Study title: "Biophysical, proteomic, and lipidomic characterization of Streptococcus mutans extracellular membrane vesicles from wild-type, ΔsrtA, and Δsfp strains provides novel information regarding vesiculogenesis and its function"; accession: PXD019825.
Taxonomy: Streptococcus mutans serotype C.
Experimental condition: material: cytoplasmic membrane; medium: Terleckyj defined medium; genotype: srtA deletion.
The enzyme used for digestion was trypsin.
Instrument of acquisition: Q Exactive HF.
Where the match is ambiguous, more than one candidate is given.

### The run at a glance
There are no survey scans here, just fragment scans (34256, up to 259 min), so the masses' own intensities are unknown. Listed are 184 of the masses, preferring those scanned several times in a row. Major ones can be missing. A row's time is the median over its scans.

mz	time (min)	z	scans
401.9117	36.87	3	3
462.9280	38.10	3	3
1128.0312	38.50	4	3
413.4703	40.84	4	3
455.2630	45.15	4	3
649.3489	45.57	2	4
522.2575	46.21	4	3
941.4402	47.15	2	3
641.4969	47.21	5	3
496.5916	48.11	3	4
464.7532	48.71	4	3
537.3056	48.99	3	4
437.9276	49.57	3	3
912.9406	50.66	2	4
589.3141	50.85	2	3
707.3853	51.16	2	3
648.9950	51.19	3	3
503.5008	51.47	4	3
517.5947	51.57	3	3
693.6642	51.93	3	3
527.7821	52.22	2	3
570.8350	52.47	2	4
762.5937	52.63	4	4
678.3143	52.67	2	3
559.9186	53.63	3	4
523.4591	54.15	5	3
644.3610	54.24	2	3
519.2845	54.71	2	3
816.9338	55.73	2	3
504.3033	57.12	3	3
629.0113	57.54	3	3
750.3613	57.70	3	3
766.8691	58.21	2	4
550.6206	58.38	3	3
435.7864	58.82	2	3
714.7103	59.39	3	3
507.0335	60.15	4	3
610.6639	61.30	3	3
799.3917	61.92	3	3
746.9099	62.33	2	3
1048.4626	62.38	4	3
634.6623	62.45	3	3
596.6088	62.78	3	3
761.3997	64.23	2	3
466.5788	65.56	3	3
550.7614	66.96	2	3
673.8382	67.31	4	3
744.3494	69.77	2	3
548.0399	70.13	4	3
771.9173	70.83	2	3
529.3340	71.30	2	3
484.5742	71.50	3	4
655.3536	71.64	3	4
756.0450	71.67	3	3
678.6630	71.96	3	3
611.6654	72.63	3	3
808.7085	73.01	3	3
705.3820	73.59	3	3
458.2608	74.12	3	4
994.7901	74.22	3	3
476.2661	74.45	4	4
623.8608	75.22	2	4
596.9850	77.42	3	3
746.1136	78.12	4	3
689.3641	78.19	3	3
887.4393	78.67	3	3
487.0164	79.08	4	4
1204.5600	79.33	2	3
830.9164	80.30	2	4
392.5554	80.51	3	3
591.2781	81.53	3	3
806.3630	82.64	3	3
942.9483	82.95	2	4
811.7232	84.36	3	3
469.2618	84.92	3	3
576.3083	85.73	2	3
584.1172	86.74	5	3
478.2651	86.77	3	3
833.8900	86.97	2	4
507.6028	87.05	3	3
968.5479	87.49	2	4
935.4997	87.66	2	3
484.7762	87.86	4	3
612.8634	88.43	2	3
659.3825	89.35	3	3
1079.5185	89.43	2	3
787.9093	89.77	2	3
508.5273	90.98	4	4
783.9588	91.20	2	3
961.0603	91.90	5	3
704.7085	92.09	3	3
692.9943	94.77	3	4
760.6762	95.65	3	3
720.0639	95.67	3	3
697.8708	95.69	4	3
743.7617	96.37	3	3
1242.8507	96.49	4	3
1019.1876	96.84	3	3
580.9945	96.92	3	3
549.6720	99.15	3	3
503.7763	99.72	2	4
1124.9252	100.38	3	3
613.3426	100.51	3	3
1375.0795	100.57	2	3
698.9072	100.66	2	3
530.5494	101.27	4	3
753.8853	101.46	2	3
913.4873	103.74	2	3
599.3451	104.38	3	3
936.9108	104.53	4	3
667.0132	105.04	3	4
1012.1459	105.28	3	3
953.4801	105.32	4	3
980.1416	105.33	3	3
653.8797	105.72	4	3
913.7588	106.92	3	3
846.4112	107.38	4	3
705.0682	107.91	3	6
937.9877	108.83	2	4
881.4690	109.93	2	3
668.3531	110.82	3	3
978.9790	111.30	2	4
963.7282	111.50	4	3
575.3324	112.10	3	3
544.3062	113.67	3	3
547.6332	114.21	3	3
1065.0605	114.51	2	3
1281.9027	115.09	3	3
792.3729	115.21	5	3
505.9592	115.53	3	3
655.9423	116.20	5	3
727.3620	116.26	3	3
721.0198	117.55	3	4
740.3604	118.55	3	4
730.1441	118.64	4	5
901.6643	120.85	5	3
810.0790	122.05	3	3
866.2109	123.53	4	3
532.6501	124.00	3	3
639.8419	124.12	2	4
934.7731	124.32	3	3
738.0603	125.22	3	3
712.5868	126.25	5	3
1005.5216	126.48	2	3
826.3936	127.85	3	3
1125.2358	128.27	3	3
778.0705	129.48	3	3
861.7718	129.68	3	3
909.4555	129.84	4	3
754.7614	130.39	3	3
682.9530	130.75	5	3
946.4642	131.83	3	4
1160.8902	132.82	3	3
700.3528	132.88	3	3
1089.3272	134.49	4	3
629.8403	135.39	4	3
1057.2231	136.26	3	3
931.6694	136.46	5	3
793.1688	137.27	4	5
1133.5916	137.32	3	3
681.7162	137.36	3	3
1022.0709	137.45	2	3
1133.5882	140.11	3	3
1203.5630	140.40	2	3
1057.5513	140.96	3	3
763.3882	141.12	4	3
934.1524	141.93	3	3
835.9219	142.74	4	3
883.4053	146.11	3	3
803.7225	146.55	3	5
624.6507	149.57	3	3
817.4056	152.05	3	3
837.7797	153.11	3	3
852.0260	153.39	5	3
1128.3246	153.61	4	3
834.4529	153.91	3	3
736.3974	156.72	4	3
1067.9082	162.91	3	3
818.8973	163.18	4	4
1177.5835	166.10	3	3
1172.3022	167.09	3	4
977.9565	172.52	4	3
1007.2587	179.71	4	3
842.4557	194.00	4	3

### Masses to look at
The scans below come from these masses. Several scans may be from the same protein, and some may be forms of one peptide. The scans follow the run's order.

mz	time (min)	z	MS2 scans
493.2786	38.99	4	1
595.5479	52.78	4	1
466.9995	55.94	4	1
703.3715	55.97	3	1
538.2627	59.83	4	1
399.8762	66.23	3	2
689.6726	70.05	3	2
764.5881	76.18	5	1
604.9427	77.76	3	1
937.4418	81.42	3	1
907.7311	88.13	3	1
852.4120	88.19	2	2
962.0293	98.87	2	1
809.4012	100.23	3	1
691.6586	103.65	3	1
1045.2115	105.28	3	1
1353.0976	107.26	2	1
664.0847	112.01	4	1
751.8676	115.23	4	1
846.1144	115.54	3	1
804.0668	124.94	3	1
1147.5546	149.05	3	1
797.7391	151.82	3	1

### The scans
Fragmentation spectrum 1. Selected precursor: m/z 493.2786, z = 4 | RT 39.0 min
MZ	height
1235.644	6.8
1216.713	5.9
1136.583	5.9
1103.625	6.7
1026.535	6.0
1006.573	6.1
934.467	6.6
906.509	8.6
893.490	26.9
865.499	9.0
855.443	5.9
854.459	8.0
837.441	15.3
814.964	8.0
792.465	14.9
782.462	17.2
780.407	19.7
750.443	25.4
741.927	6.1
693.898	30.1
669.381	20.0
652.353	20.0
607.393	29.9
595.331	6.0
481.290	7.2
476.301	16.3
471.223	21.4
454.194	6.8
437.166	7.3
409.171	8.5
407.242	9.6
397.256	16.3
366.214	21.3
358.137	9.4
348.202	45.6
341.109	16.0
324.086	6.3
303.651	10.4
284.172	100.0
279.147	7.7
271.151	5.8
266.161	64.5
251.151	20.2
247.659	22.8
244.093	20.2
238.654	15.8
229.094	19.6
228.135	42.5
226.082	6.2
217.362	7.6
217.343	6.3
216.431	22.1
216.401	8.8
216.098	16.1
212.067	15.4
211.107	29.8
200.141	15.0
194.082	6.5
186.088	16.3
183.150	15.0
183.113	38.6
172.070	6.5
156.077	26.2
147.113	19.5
Interpreted peaks: y1 (147.113); y2 (284.172); y3 (397.256); y4++ (247.659); y5 (607.393); y7 (792.465); y8 (906.509); y12++ (693.898); y13++ (750.443); y14++ (814.964); b2 (228.135); b4 (471.223); b7 (854.459); b11 (1235.644); y2-H2O (266.161); y4-H2O (476.301); y13-NH3++ (741.927); b2-NH3 (211.107); b4-NH3 (454.194); b8-NH3 (934.467); a2 (200.141); internal-PLH (348.202); internal-NNE (358.137); internal-INRP (481.290)
Possible sequences:
1. LNNEINRPINGQIPLHK (99%)

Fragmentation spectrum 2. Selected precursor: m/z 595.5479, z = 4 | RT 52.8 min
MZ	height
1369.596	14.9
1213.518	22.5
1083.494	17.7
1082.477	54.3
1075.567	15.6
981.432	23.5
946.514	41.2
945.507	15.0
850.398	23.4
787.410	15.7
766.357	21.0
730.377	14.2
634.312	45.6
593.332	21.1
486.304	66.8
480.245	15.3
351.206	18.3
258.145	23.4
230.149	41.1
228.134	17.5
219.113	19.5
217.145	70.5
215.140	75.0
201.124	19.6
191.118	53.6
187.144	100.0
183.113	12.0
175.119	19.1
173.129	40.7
Interpreted peaks: y3 (351.206); y4 (480.245); y5 (593.332); y6 (730.377); y7 (787.410); y13++ (766.357); b2 (230.149)
Possible sequences:
1. TKLNYDLHQYTSQGHIEGFK (90%)

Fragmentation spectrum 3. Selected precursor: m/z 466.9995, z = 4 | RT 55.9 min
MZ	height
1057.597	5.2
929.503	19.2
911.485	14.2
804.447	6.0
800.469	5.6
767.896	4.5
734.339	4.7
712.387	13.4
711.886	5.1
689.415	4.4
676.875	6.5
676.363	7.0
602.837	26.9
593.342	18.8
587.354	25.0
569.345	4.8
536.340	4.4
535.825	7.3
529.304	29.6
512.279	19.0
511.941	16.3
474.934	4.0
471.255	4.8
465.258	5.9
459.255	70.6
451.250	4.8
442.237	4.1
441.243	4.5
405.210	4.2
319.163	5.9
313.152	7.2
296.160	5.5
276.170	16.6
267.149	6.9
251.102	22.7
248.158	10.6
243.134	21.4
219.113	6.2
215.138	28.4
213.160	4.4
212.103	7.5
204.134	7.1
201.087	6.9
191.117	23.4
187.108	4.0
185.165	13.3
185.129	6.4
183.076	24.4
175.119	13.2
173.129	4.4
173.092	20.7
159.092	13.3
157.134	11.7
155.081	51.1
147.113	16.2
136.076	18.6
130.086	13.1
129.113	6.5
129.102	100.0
Interpreted peaks: y1 (147.113); y2 (248.158); y4 (459.255); y5 (587.354); y7 (800.469); y8 (929.503); y8++ (465.258); y9 (1057.597); y9++ (529.304); y10++ (602.837); y11++ (676.363); y11+++ (451.250); y12++ (711.886); y12+++ (474.934); b2 (201.087); y1-H2O (129.102); y1-NH3 (130.086); y4-H2O (441.243); y5-H2O (569.345); y8-H2O (911.485); y13-NH3++ (767.896); b2-H2O (183.076); b3-H2O (296.160); a2 (173.092); internal-PNT (313.152); internal-FKE (405.210); internal-KENV (471.255)
Possible sequences:
1. EALEAFFKENVKPNTK (99%)

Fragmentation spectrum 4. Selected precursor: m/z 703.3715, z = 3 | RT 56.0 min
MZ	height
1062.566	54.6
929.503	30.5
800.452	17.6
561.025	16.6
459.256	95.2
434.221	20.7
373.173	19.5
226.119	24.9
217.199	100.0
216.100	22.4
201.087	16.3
Against scan 3, the neutral mass is about 243.12 Da heavier. Shared peaks include that scan's y4, y7 and y8.
Interpreted peaks: y4 (459.256); y7 (800.452); y8 (929.503); b3 (373.173); b2-H2O (226.119); internal-EA (201.087); internal-NT (216.100)
Possible sequences:
1. DKEALEAFFKENVKPNTK (60%)

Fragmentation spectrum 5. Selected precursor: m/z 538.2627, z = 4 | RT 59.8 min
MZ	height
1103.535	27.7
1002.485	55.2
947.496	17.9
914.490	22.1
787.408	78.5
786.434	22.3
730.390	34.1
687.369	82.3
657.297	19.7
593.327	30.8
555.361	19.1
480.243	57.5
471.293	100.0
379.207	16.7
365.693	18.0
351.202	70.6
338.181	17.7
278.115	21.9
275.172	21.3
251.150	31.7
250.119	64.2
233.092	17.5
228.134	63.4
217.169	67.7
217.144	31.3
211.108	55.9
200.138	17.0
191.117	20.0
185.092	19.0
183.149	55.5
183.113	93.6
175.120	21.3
Relative to scan 2, this peptide measures about 229.14 Da lighter. Recurring here: scan 2's y3, y4, y5, y6 and y7.
Interpreted peaks: y3 (351.202); y4 (480.243); y5 (593.327); y6 (730.390); y6++ (365.693); y7 (787.408); y9 (1002.485); y10 (1103.535); b2 (228.134); b2-NH3 (211.108); a2 (200.138); internal-LHQ (379.207)
Possible sequences:
1. LNYDLHQYTSQGHIEGFK (90%)

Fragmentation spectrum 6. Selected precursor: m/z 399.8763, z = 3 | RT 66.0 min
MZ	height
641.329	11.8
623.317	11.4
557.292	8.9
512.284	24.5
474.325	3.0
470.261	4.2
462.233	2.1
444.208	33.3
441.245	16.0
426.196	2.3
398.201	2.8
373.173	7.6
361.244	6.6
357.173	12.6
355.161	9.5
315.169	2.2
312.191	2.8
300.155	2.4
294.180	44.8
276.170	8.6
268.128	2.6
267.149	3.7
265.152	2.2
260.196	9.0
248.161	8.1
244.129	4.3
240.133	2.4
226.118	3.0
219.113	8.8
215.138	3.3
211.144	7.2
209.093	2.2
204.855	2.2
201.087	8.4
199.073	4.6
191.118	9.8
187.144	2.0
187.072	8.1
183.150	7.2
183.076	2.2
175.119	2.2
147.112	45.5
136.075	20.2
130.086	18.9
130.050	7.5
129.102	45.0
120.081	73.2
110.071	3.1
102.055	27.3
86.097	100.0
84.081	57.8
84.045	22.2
Interpreted peaks: y1 (147.112); y2 (294.180); y3 (441.245); y4 (512.284); y5 (641.329); b2 (244.129); b3 (373.173); b4 (444.208); b5 (557.292); y1-H2O (129.102); y1-NH3 (130.086); y2-H2O (276.170); y5-H2O (623.317); b2-H2O (226.118); b3-H2O (355.161); b4-H2O (426.196); internal-EA-H2O (183.076); internal-AF-CO (191.118); internal-EA (201.087); internal-AF (219.113); immonium E-H2O (84.045); immonium K-NH3 (84.081); immonium L/I (86.097); immonium E (102.055); immonium F (120.081)
Possible sequences:
1. DKEALEAFFK (99%)

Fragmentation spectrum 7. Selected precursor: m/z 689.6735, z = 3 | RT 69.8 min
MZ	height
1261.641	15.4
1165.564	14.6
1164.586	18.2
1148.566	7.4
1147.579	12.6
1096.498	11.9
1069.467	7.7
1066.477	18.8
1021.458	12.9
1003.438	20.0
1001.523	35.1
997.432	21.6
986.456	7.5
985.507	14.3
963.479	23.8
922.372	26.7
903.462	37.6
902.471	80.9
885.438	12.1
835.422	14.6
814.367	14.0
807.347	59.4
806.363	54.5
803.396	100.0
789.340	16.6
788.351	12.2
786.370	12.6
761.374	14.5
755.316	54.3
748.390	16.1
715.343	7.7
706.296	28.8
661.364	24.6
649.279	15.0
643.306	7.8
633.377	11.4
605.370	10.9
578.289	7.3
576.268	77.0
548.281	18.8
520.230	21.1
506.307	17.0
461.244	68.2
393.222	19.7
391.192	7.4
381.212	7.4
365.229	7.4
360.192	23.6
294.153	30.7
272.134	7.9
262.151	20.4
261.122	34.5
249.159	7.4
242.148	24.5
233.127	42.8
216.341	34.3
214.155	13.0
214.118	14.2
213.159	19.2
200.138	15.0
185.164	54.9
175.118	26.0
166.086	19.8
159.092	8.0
Interpreted peaks: y1 (175.118); y3 (360.192); y4 (461.244); y5 (576.268); y7 (803.396); y8 (902.471); y9 (1001.523); y10 (1164.586); y11 (1261.641); b2 (242.148); b6 (643.306); b7 (806.363); b9 (1066.477); b10 (1165.564); y2-NH3 (272.134); y7-NH3 (786.370); y8-NH3 (885.438); y10-NH3 (1147.579); b7-H2O (788.351); b7-NH3 (789.340); a2 (214.155); internal-VN (214.118); internal-YP-CO (233.127); internal-YP (261.122)
Possible sequences:
1. LQQESGYPYVVNIDTANR (99%)
Probable co-eluting peptide: DRLYISSQTTFGSDDFSK [z=3] - y3 (381.212); b4 (548.281); b5 (661.364); b6 (748.390); y7 (755.316); b7 (835.422); b8 (963.479)

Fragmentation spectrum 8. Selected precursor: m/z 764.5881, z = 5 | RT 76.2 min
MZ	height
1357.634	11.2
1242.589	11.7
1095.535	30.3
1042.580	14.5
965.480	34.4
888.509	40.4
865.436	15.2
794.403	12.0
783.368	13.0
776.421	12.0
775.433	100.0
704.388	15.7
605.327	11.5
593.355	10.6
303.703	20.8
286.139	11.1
Interpreted peaks: y5 (605.327); y6 (704.388); y7 (775.433); y8 (888.509)
Possible sequences:
1. LNYDLHQYTSQGHIEGFKNTLDLNQIAVNKDTK isolated at M+1 (40%)
2. LN[Deamidated]YDLHQYTSQGHIEGFKNTLDLNQIAVNKDTK (5%)
3. LNYDLHQYTSQGHIEGFKN[Deamidated]TLDLNQIAVNKDTK (5%)
A deamidated peptide is hard to tell from a heavier isotope of the unmodified one.

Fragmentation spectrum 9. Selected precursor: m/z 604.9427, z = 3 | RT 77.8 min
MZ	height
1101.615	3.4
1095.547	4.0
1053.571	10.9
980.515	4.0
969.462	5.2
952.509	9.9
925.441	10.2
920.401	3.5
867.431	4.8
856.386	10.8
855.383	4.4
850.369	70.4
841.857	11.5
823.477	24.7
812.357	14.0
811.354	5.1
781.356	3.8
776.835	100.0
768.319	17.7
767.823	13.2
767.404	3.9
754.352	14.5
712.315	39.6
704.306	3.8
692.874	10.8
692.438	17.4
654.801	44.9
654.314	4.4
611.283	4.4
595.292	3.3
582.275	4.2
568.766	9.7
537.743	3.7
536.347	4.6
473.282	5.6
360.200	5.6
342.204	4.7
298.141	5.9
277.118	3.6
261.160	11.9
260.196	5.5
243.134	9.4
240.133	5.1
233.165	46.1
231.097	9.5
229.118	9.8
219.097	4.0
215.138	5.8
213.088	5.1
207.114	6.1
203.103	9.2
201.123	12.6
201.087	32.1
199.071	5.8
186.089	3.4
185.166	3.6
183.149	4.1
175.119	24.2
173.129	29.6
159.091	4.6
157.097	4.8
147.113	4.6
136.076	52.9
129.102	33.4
Interpreted peaks: nothing assigned
Possible sequences: unknown

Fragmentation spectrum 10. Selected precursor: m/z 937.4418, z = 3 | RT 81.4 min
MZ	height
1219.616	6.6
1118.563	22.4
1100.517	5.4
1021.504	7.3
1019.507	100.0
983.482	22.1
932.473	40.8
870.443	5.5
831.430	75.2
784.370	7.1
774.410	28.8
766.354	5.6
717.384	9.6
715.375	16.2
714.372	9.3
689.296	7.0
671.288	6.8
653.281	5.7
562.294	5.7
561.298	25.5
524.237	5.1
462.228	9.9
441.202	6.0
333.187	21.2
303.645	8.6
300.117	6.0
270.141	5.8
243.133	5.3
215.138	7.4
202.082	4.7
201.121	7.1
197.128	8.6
Interpreted peaks: y3 (333.187); y4 (462.228); y5 (561.298); y7 (717.384); y8 (774.410); y9 (831.430); y10 (932.473); y11 (1019.507); y12 (1118.563); y13 (1219.616); b2 (243.133); b6 (689.296); b4-H2O (441.202); b6-H2O (671.288); b7-H2O (784.370); a2 (215.138); internal-LS (201.121); internal-SN (202.082)
Possible sequences:
1. EIESETLSNLADSDSTVSTGGGVVESAR (90%)

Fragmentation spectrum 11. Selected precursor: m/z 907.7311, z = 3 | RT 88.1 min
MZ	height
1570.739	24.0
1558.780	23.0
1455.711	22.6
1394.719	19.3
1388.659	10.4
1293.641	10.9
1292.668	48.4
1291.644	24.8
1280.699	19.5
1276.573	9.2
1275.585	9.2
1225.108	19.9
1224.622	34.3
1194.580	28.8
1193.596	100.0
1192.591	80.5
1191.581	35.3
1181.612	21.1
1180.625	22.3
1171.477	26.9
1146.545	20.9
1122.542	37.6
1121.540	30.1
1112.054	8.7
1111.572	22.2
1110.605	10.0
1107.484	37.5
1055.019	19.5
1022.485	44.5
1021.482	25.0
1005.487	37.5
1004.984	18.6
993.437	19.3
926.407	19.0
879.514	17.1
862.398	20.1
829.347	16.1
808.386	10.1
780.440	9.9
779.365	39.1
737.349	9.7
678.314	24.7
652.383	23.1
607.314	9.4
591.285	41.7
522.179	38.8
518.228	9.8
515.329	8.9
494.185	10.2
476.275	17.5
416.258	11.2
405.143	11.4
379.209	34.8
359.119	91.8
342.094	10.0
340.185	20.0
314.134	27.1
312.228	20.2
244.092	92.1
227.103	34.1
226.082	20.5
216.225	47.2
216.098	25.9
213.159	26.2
Interpreted peaks: y3 (379.209); y5 (591.285); y6 (678.314); y7 (779.365); y8 (926.407); y10 (1171.477); b4 (405.143); b5 (518.228); y8-CH4SO (862.398); y9-CH4SO (993.437); y10-CH4SO (1107.484)
Possible sequences:
1. MGTDISC[Carbamidomethyl]NLGSTNVVNMM[Oxidation]TSPDFGR isolated at M+1 (75%)
2. MGTDISC[Carbamidomethyl]NLGSTN[Deamidated]VVNMM[Oxidation]TSPDFGR (5%)
A deamidated peptide is hard to tell from a heavier isotope of the unmodified one.

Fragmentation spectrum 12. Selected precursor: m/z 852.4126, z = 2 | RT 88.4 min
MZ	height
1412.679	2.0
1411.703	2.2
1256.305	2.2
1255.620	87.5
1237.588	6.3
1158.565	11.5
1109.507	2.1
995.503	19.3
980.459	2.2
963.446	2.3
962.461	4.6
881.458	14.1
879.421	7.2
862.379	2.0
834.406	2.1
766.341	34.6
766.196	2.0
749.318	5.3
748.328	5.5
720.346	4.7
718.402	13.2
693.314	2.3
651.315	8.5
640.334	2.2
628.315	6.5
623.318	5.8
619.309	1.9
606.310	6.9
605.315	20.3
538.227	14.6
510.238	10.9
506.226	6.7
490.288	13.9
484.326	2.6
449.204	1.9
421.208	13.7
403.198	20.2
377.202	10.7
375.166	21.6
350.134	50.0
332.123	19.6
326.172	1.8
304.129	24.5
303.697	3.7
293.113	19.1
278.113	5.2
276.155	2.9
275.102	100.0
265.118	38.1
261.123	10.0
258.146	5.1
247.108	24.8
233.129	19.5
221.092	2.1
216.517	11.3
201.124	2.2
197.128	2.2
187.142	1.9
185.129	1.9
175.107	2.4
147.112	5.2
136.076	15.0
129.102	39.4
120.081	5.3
Interpreted peaks: y1 (147.112); y2 (276.155); y3 (377.202); y4 (490.288); y5 (605.315); y6 (718.402); y7 (881.458); y8 (995.503); y9 (1158.565); y10 (1255.620); y10++ (628.315); y12 (1411.703); b2 (293.113); b3 (350.134); b4 (449.204); y1-H2O (129.102); y2-H2O (258.146); y10-H2O++ (619.309); b2-H2O (275.102); b3-H2O (332.123); a2 (265.118); a4 (421.208); internal-VP (197.128); internal-YG (221.092); internal-PY-CO (233.129); internal-PY (261.123); internal-YN (278.113); internal-PYN (375.166); internal-NYLD (506.226); internal-PYNY (538.227); internal-PYNYL (651.315); internal-PYNYLD (766.341); immonium Y (136.076)
Possible sequences:
1. EYGVPYNYLDITEK (99%)

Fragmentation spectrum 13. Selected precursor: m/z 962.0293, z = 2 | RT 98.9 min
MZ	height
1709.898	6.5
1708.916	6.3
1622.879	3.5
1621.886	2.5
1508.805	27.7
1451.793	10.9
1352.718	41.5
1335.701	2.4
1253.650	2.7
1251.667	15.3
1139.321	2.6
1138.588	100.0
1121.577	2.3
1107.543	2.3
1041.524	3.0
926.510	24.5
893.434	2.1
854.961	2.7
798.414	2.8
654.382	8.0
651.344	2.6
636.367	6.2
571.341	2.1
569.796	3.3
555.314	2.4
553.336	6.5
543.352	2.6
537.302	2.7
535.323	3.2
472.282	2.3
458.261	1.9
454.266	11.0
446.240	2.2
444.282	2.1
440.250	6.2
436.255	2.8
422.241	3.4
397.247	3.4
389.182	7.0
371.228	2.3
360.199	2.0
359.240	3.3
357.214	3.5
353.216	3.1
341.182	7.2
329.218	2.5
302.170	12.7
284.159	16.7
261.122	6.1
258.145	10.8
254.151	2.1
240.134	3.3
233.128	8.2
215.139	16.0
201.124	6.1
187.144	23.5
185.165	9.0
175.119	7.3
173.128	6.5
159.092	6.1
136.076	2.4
Interpreted peaks: y1 (175.119); y3 (359.240); y5 (651.344); y6 (798.414); y7 (926.510); y8 (1041.524); y9 (1138.588); y9++ (569.796); y10 (1251.667); y11 (1352.718); y12 (1451.793); y13 (1508.805); y14 (1621.886); y15 (1708.916); y15++ (854.961); b2 (215.139); b3 (302.170); b5 (472.282); b6 (571.341); y9-NH3 (1121.577); y11-NH3 (1335.701); b3-H2O (284.159); b4-H2O (397.247); b5-H2O (454.266); b6-H2O (553.336); b7-H2O (654.382); a2 (187.144); a5 (444.282); a6 (543.352); internal-LS-CO (173.128); internal-LS (201.124); internal-SLG-H2O (240.134); internal-SLG (258.145); internal-PDK (341.182); internal-SLGV (357.214); internal-LSLG (371.228); immonium Y (136.076); y14 13C (1622.879)
Possible sequences:
1. TLSLGVTIPDKFYELAR (99%)

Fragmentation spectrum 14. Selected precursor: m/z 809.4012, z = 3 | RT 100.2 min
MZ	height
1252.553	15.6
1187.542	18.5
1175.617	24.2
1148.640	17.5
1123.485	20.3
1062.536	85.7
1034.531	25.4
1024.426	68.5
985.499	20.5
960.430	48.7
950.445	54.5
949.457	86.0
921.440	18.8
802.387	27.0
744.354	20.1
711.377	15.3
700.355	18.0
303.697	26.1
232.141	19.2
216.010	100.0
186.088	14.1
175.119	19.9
Interpreted peaks: y1 (175.119); y2 (232.141); y9 (1024.426); y10 (1123.485); b7 (802.387); b8 (949.457); b9 (1062.536); b10 (1175.617); y9-CH4SO (960.430)
Possible sequences:
1. RGELVSC[Carbamidomethyl]FLIQVTDDM[Oxidation]NSIGR (90%)

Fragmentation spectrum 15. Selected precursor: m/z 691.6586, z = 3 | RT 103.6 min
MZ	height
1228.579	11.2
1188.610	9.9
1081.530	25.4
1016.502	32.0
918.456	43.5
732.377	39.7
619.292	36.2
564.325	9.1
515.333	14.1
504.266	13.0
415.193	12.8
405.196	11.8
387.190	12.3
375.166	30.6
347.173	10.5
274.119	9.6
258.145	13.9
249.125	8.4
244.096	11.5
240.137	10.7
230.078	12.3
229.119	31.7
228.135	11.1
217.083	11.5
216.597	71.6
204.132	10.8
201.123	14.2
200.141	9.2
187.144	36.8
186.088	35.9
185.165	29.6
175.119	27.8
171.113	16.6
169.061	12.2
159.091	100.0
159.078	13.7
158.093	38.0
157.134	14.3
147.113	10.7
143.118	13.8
Interpreted peaks: y1 (147.113); y3 (405.196); y4 (504.266); y5 (619.292); y6 (732.377); y7 (918.456); y8 (1081.530); y9 (1228.579); b2 (186.088); y2-H2O (258.145); y3-H2O (387.190); b2-NH3 (169.061); a2 (158.093); internal-AS (159.078); internal-LD-CO (201.123); internal-LD (229.119); internal-TF (249.125); internal-PYN (375.166); immonium W (159.091)
Possible sequences:
1. NASPYNPTFYWLDVEEK (99%)

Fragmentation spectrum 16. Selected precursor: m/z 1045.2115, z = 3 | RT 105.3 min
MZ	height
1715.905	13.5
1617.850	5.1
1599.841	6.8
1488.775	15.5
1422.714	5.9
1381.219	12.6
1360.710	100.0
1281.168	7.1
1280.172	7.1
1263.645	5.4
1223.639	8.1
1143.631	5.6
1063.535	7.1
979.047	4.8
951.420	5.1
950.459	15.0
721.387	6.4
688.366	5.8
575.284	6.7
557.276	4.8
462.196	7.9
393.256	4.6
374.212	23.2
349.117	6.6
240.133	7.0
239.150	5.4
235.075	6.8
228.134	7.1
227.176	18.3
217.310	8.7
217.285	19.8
Interpreted peaks: y3 (393.256); y6 (721.387); y8 (950.459); y9 (1063.535); y11 (1263.645); y12 (1360.710); y15 (1715.905); y17++ (979.047); y20++ (1143.631); y21++ (1223.639); y22++ (1280.172); b2 (227.176); b3 (374.212); b5 (575.284); b6 (688.366); y14-NH3 (1599.841); b5-H2O (557.276); internal-NL (228.134); internal-M[Oxidation]S (235.075); internal-M[Oxidation]SN (349.117)
Possible sequences:
1. IIM[Oxidation]SNLC[Carbamidomethyl]SEILQVQKPSLINDAQEFVK (99%)

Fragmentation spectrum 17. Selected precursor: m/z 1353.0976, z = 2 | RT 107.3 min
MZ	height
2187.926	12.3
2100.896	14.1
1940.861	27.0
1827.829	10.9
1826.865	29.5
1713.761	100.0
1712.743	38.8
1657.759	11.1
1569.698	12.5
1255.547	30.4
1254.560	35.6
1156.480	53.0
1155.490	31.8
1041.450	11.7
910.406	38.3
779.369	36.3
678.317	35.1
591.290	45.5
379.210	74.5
Interpreted peaks: y3 (379.210); y5 (591.290); y6 (678.317); y7 (779.369); y8 (910.406); y9 (1041.450); y10 (1156.480); y11 (1255.547); y14 (1569.698); y16 (1713.761); y17 (1826.865); y18 (1940.861); y19 (2100.896); y20 (2187.926)
Possible sequences:
1. MGTDISC[Carbamidomethyl]NLGSTNVVN[Deamidated]MMTSPDFGR (45%)
2. MGTDISC[Carbamidomethyl]NLGSTN[Deamidated]VVNMMTSPDFGR (40%)
The doubt is over which residue is modified.

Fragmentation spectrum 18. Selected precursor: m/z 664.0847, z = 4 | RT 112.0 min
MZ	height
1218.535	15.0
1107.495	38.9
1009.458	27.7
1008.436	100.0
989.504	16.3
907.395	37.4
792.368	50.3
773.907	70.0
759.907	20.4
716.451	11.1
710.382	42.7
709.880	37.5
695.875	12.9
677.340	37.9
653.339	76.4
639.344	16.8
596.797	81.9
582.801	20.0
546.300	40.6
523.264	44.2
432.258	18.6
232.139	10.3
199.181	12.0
Interpreted peaks: y2 (232.139); y4 (432.258); y5 (546.300); y6 (677.340); y7 (792.368); y8 (907.395); y9 (1008.436); y10 (1107.495); b9++ (523.264); b10++ (596.797); b11++ (653.339); b12++ (709.880); b13++ (773.907); y11-NH3 (1218.535); b12++ 13C (710.382)
Possible sequences:
1. SRRGELVSC[Carbamidomethyl]FLIQVTDDMNSIGR (99%)

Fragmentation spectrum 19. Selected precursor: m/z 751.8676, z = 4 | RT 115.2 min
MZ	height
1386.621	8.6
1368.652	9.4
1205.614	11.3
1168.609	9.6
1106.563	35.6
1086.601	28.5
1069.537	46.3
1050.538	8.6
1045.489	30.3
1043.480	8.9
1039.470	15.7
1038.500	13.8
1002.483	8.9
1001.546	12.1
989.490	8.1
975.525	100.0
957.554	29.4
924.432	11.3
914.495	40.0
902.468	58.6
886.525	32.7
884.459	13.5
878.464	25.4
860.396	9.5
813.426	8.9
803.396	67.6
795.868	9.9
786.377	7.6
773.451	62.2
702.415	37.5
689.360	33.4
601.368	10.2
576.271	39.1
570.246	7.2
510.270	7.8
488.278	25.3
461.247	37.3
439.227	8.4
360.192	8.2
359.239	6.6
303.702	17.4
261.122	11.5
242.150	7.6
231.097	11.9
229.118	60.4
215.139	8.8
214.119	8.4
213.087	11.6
Interpreted peaks: y3 (360.192); y4 (461.247); y5 (576.271); y6 (689.360); y7 (803.396); y8 (902.468); y9 (1001.546); y15++ (860.396); y16++ (924.432); b2 (229.118); b17++ (1002.483); y7-NH3 (786.377); y8-H2O (884.459); b5-H2O (570.246); b18-NH3++ (1043.480)
Possible sequences:
1. DLETEISKLQQESGYPYVVNIDTANR + a sodium ion in place of a proton (+21.982 Da) (site open) (40%)

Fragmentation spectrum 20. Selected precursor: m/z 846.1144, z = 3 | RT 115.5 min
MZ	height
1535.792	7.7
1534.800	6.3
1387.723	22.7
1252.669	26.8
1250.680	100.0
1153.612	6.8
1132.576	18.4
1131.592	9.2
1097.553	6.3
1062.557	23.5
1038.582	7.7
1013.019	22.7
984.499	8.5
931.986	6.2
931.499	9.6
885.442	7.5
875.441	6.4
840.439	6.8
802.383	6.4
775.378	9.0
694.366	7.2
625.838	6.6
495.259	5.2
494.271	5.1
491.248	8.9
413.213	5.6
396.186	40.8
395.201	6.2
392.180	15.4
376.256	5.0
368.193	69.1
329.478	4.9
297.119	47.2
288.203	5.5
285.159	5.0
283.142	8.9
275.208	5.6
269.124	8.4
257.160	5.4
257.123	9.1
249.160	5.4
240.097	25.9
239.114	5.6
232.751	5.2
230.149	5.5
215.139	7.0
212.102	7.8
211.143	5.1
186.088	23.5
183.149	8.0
Interpreted peaks: y2 (275.208); y3 (376.256); y9 (1038.582); y10 (1153.612); y11 (1250.680); y11++ (625.838); y12 (1387.723); y12++ (694.366); y13 (1534.800); y16++ (931.499); y17++ (1013.019); y18++ (1062.557); b2 (186.088); b3 (257.123); b5 (413.213); b3-H2O (239.114); b3-NH3 (240.097); b4-NH3 (297.119); b5-H2O (395.201); b5-NH3 (396.186); b6-H2O (494.271); b6-NH3 (495.259); b9-H2O (885.442); b10-H2O (984.499); b11-H2O (1131.592); b11-NH3 (1132.576); parent-NH3+++ (840.439); internal-TK (230.149); internal-YLD (392.180); internal-VYLD (491.248); y13 13C (1535.792)
Possible sequences:
1. QGAGVVYLDVFHPDIMAFLSTKK (99%)

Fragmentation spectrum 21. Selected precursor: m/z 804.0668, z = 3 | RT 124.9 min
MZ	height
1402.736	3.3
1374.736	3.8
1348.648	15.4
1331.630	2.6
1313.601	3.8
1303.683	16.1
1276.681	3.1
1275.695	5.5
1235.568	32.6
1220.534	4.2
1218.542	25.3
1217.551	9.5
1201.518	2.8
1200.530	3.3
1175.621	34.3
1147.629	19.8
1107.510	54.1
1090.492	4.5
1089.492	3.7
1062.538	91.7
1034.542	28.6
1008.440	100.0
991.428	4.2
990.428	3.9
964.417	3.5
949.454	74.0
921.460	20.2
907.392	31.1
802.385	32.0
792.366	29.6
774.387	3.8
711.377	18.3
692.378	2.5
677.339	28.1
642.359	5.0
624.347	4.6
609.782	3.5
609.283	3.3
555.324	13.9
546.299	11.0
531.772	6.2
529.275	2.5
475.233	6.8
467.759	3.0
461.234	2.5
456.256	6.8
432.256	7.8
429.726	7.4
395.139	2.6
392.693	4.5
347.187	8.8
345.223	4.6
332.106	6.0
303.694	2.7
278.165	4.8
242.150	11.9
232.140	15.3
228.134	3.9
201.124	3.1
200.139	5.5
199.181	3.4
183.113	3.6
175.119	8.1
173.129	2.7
Relative to scan 14, this peptide measures about 16.00 Da lighter. Shared peaks include that scan's b7, b8, b9, b10, y1 and y2. Shifted by that mass: that scan's y9 to 1008.440.
Interpreted peaks: y1 (175.119); y2 (232.140); y3 (345.223); y4 (432.256); y5 (546.299); y6 (677.339); y7 (792.366); y8 (907.392); y9 (1008.440); y10 (1107.510); y11 (1235.568); y12 (1348.648); b4 (456.256); b5 (555.324); b5++ (278.165); b6 (642.359); b7 (802.385); b8 (949.454); b8++ (475.233); b9 (1062.538); b9++ (531.772); b10 (1175.621); b11 (1303.683); b12 (1402.736); y5-NH3 (529.275); y9-H2O (990.428); y10-H2O (1089.492); y11-H2O (1217.551); y11-NH3 (1218.542); y11-H2O++ (609.283); y12-NH3 (1331.630); b6-H2O (624.347); b7-H2O++ (392.693); a7 (774.387); a8 (921.460); a9 (1034.542); a10 (1147.629); internal-VT-CO (173.129); internal-VT-H2O (183.113); internal-QV-CO (200.139); internal-VT (201.124); internal-QV (228.134); internal-IQ (242.150); internal-TDD (332.106); internal-SC[Carbamidomethyl]F (395.139); y11-H2O++ 13C (609.782); y9-H2O 13C (991.428); y10-H2O 13C (1090.492)
Possible sequences:
1. RGELVSC[Carbamidomethyl]FLIQVTDDMNSIGR (99%)

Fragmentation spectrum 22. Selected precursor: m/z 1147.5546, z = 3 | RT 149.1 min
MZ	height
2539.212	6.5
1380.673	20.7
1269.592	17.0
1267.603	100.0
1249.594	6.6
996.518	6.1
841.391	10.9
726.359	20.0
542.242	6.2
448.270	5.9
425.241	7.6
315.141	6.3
Interpreted peaks: y4 (448.270); y6 (726.359); y7 (841.391); y11 (1267.603); y12 (1380.673); y11-H2O (1249.594); internal-WQ (315.141); internal-PSEID (542.242)
Possible sequences:
1. NSDGDTFTLNPIVDISGWQLPSEIDYDTLSK (60%)

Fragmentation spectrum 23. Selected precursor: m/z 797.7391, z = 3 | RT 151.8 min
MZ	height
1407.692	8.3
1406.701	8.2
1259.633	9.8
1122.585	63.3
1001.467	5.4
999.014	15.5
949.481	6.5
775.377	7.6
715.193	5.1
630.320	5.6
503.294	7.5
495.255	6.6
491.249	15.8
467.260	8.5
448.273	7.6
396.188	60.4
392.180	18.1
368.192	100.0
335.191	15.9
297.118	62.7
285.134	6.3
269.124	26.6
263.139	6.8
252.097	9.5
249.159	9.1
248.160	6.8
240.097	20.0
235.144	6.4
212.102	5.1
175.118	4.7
Interpreted peaks: y2 (248.160); y3 (335.191); y4 (448.273); y10 (1122.585); y11 (1259.633); y11++ (630.320); y12 (1406.701); b3 (240.097); b4 (297.118); b5 (396.188); b6 (495.255); a3 (212.102); a4 (269.124); a5 (368.192); a6 (467.260); internal-VY-CO (235.144); internal-VY (263.139); internal-FH (285.134); internal-YLD (392.180); internal-VYLD (491.249)
Possible sequences:
1. [Gln->pyro-Glu]-QGAGVVYLDVFHPDIMAFLSTK (90%)

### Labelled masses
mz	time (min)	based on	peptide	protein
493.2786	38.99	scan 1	LNNEINRPINGQIPLHK	Ribonucleoside-diphosphate reductase (Q8DV42)
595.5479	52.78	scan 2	TKLNYDLHQYTSQGHIEGFK	Glycoside hydrolase family 25 protein (A0AAX1K624)
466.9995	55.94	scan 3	EALEAFFKENVKPNTK	Ribonucleoside-diphosphate reductase (Q8DV42)
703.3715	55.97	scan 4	DKEALEAFFKENVKPNTK (uncertain)	Ribonucleoside-diphosphate reductase (Q8DV42), if the peptide is right
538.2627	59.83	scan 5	LNYDLHQYTSQGHIEGFK	Glycoside hydrolase family 25 protein (A0AAX1K624)
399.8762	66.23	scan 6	DKEALEAFFK	Ribonucleoside-diphosphate reductase (Q8DV42)
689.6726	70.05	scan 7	LQQESGYPYVVNIDTANR	Ribonucleoside-diphosphate reductase (Q8DV42)
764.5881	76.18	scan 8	LNYDLHQYTSQGHIEGFKNTLDLNQIAVNKDTK isolated at M+1 (only a guess)	Glycoside hydrolase family 25 protein (A0AAX1K624), if the peptide is right
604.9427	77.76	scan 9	unknown	-
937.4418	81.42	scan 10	EIESETLSNLADSDSTVSTGGGVVESAR	aroK
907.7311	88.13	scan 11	MGTDISC[Carbamidomethyl]NLGSTNVVNMM[Oxidation]TSPDFGR isolated at M+1 (uncertain)	Ribonucleoside-diphosphate reductase (Q8DV42), if the peptide is right
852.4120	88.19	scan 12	EYGVPYNYLDITEK	Ribonucleoside-diphosphate reductase (Q8DV42)
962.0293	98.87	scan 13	TLSLGVTIPDKFYELAR	Ribonucleoside-diphosphate reductase (Q8DV42)
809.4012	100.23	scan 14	RGELVSC[Carbamidomethyl]FLIQVTDDM[Oxidation]NSIGR	Ribonucleoside-diphosphate reductase (Q8DV42)
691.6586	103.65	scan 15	NASPYNPTFYWLDVEEK	Glycoside hydrolase family 25 protein (A0AAX1K624)
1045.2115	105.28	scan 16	IIM[Oxidation]SNLC[Carbamidomethyl]SEILQVQKPSLINDAQEFVK	Ribonucleoside-diphosphate reductase (Q8DV42)
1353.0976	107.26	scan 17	MGTDISC[Carbamidomethyl]NLGSTNVVN[Deamidated]MMTSPDFGR (site uncertain)	Ribonucleoside-diphosphate reductase (Q8DV42)
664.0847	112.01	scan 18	SRRGELVSC[Carbamidomethyl]FLIQVTDDMNSIGR	Ribonucleoside-diphosphate reductase (Q8DV42)
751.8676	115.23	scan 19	DLETEISKLQQESGYPYVVNIDTANR with a sodium ion in place of a proton (+21.982 Da); the site is not settled (only a guess)	Ribonucleoside-diphosphate reductase (Q8DV42), if the peptide is right
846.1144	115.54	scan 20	QGAGVVYLDVFHPDIMAFLSTKK	Ribonucleoside-diphosphate reductase (Q8DV42)
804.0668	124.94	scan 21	RGELVSC[Carbamidomethyl]FLIQVTDDMNSIGR	Ribonucleoside-diphosphate reductase (Q8DV42)
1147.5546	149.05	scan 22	NSDGDTFTLNPIVDISGWQLPSEIDYDTLSK (uncertain)	Glycoside hydrolase family 25 protein (A0AAX1K624), if the peptide is right
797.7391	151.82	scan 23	[Gln->pyro-Glu]-QGAGVVYLDVFHPDIMAFLSTK	Ribonucleoside-diphosphate reductase (Q8DV42)

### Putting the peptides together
- Scans 1, 3, 6, 7, 12, 13, 14, 16, 17, 18, 20, 21 and 23: 12 peptides of Ribonucleoside-diphosphate reductase (SMU_668c, Q8DV42). These scans cover residues 14-48, 164-186, 246-268, 279-295, 311-324, 351-368 and 376-427 of its 719 residues. Scans 4, 11 and 19 may belong here too.
- Scans 2, 5 and 15: 3 peptides of Glycoside hydrolase family 25 protein (IGS65_004515, A0AAX1K624). These scans cover residues 156-172 and 236-255 of its 282 residues. Scans 8 and 22 may belong here too.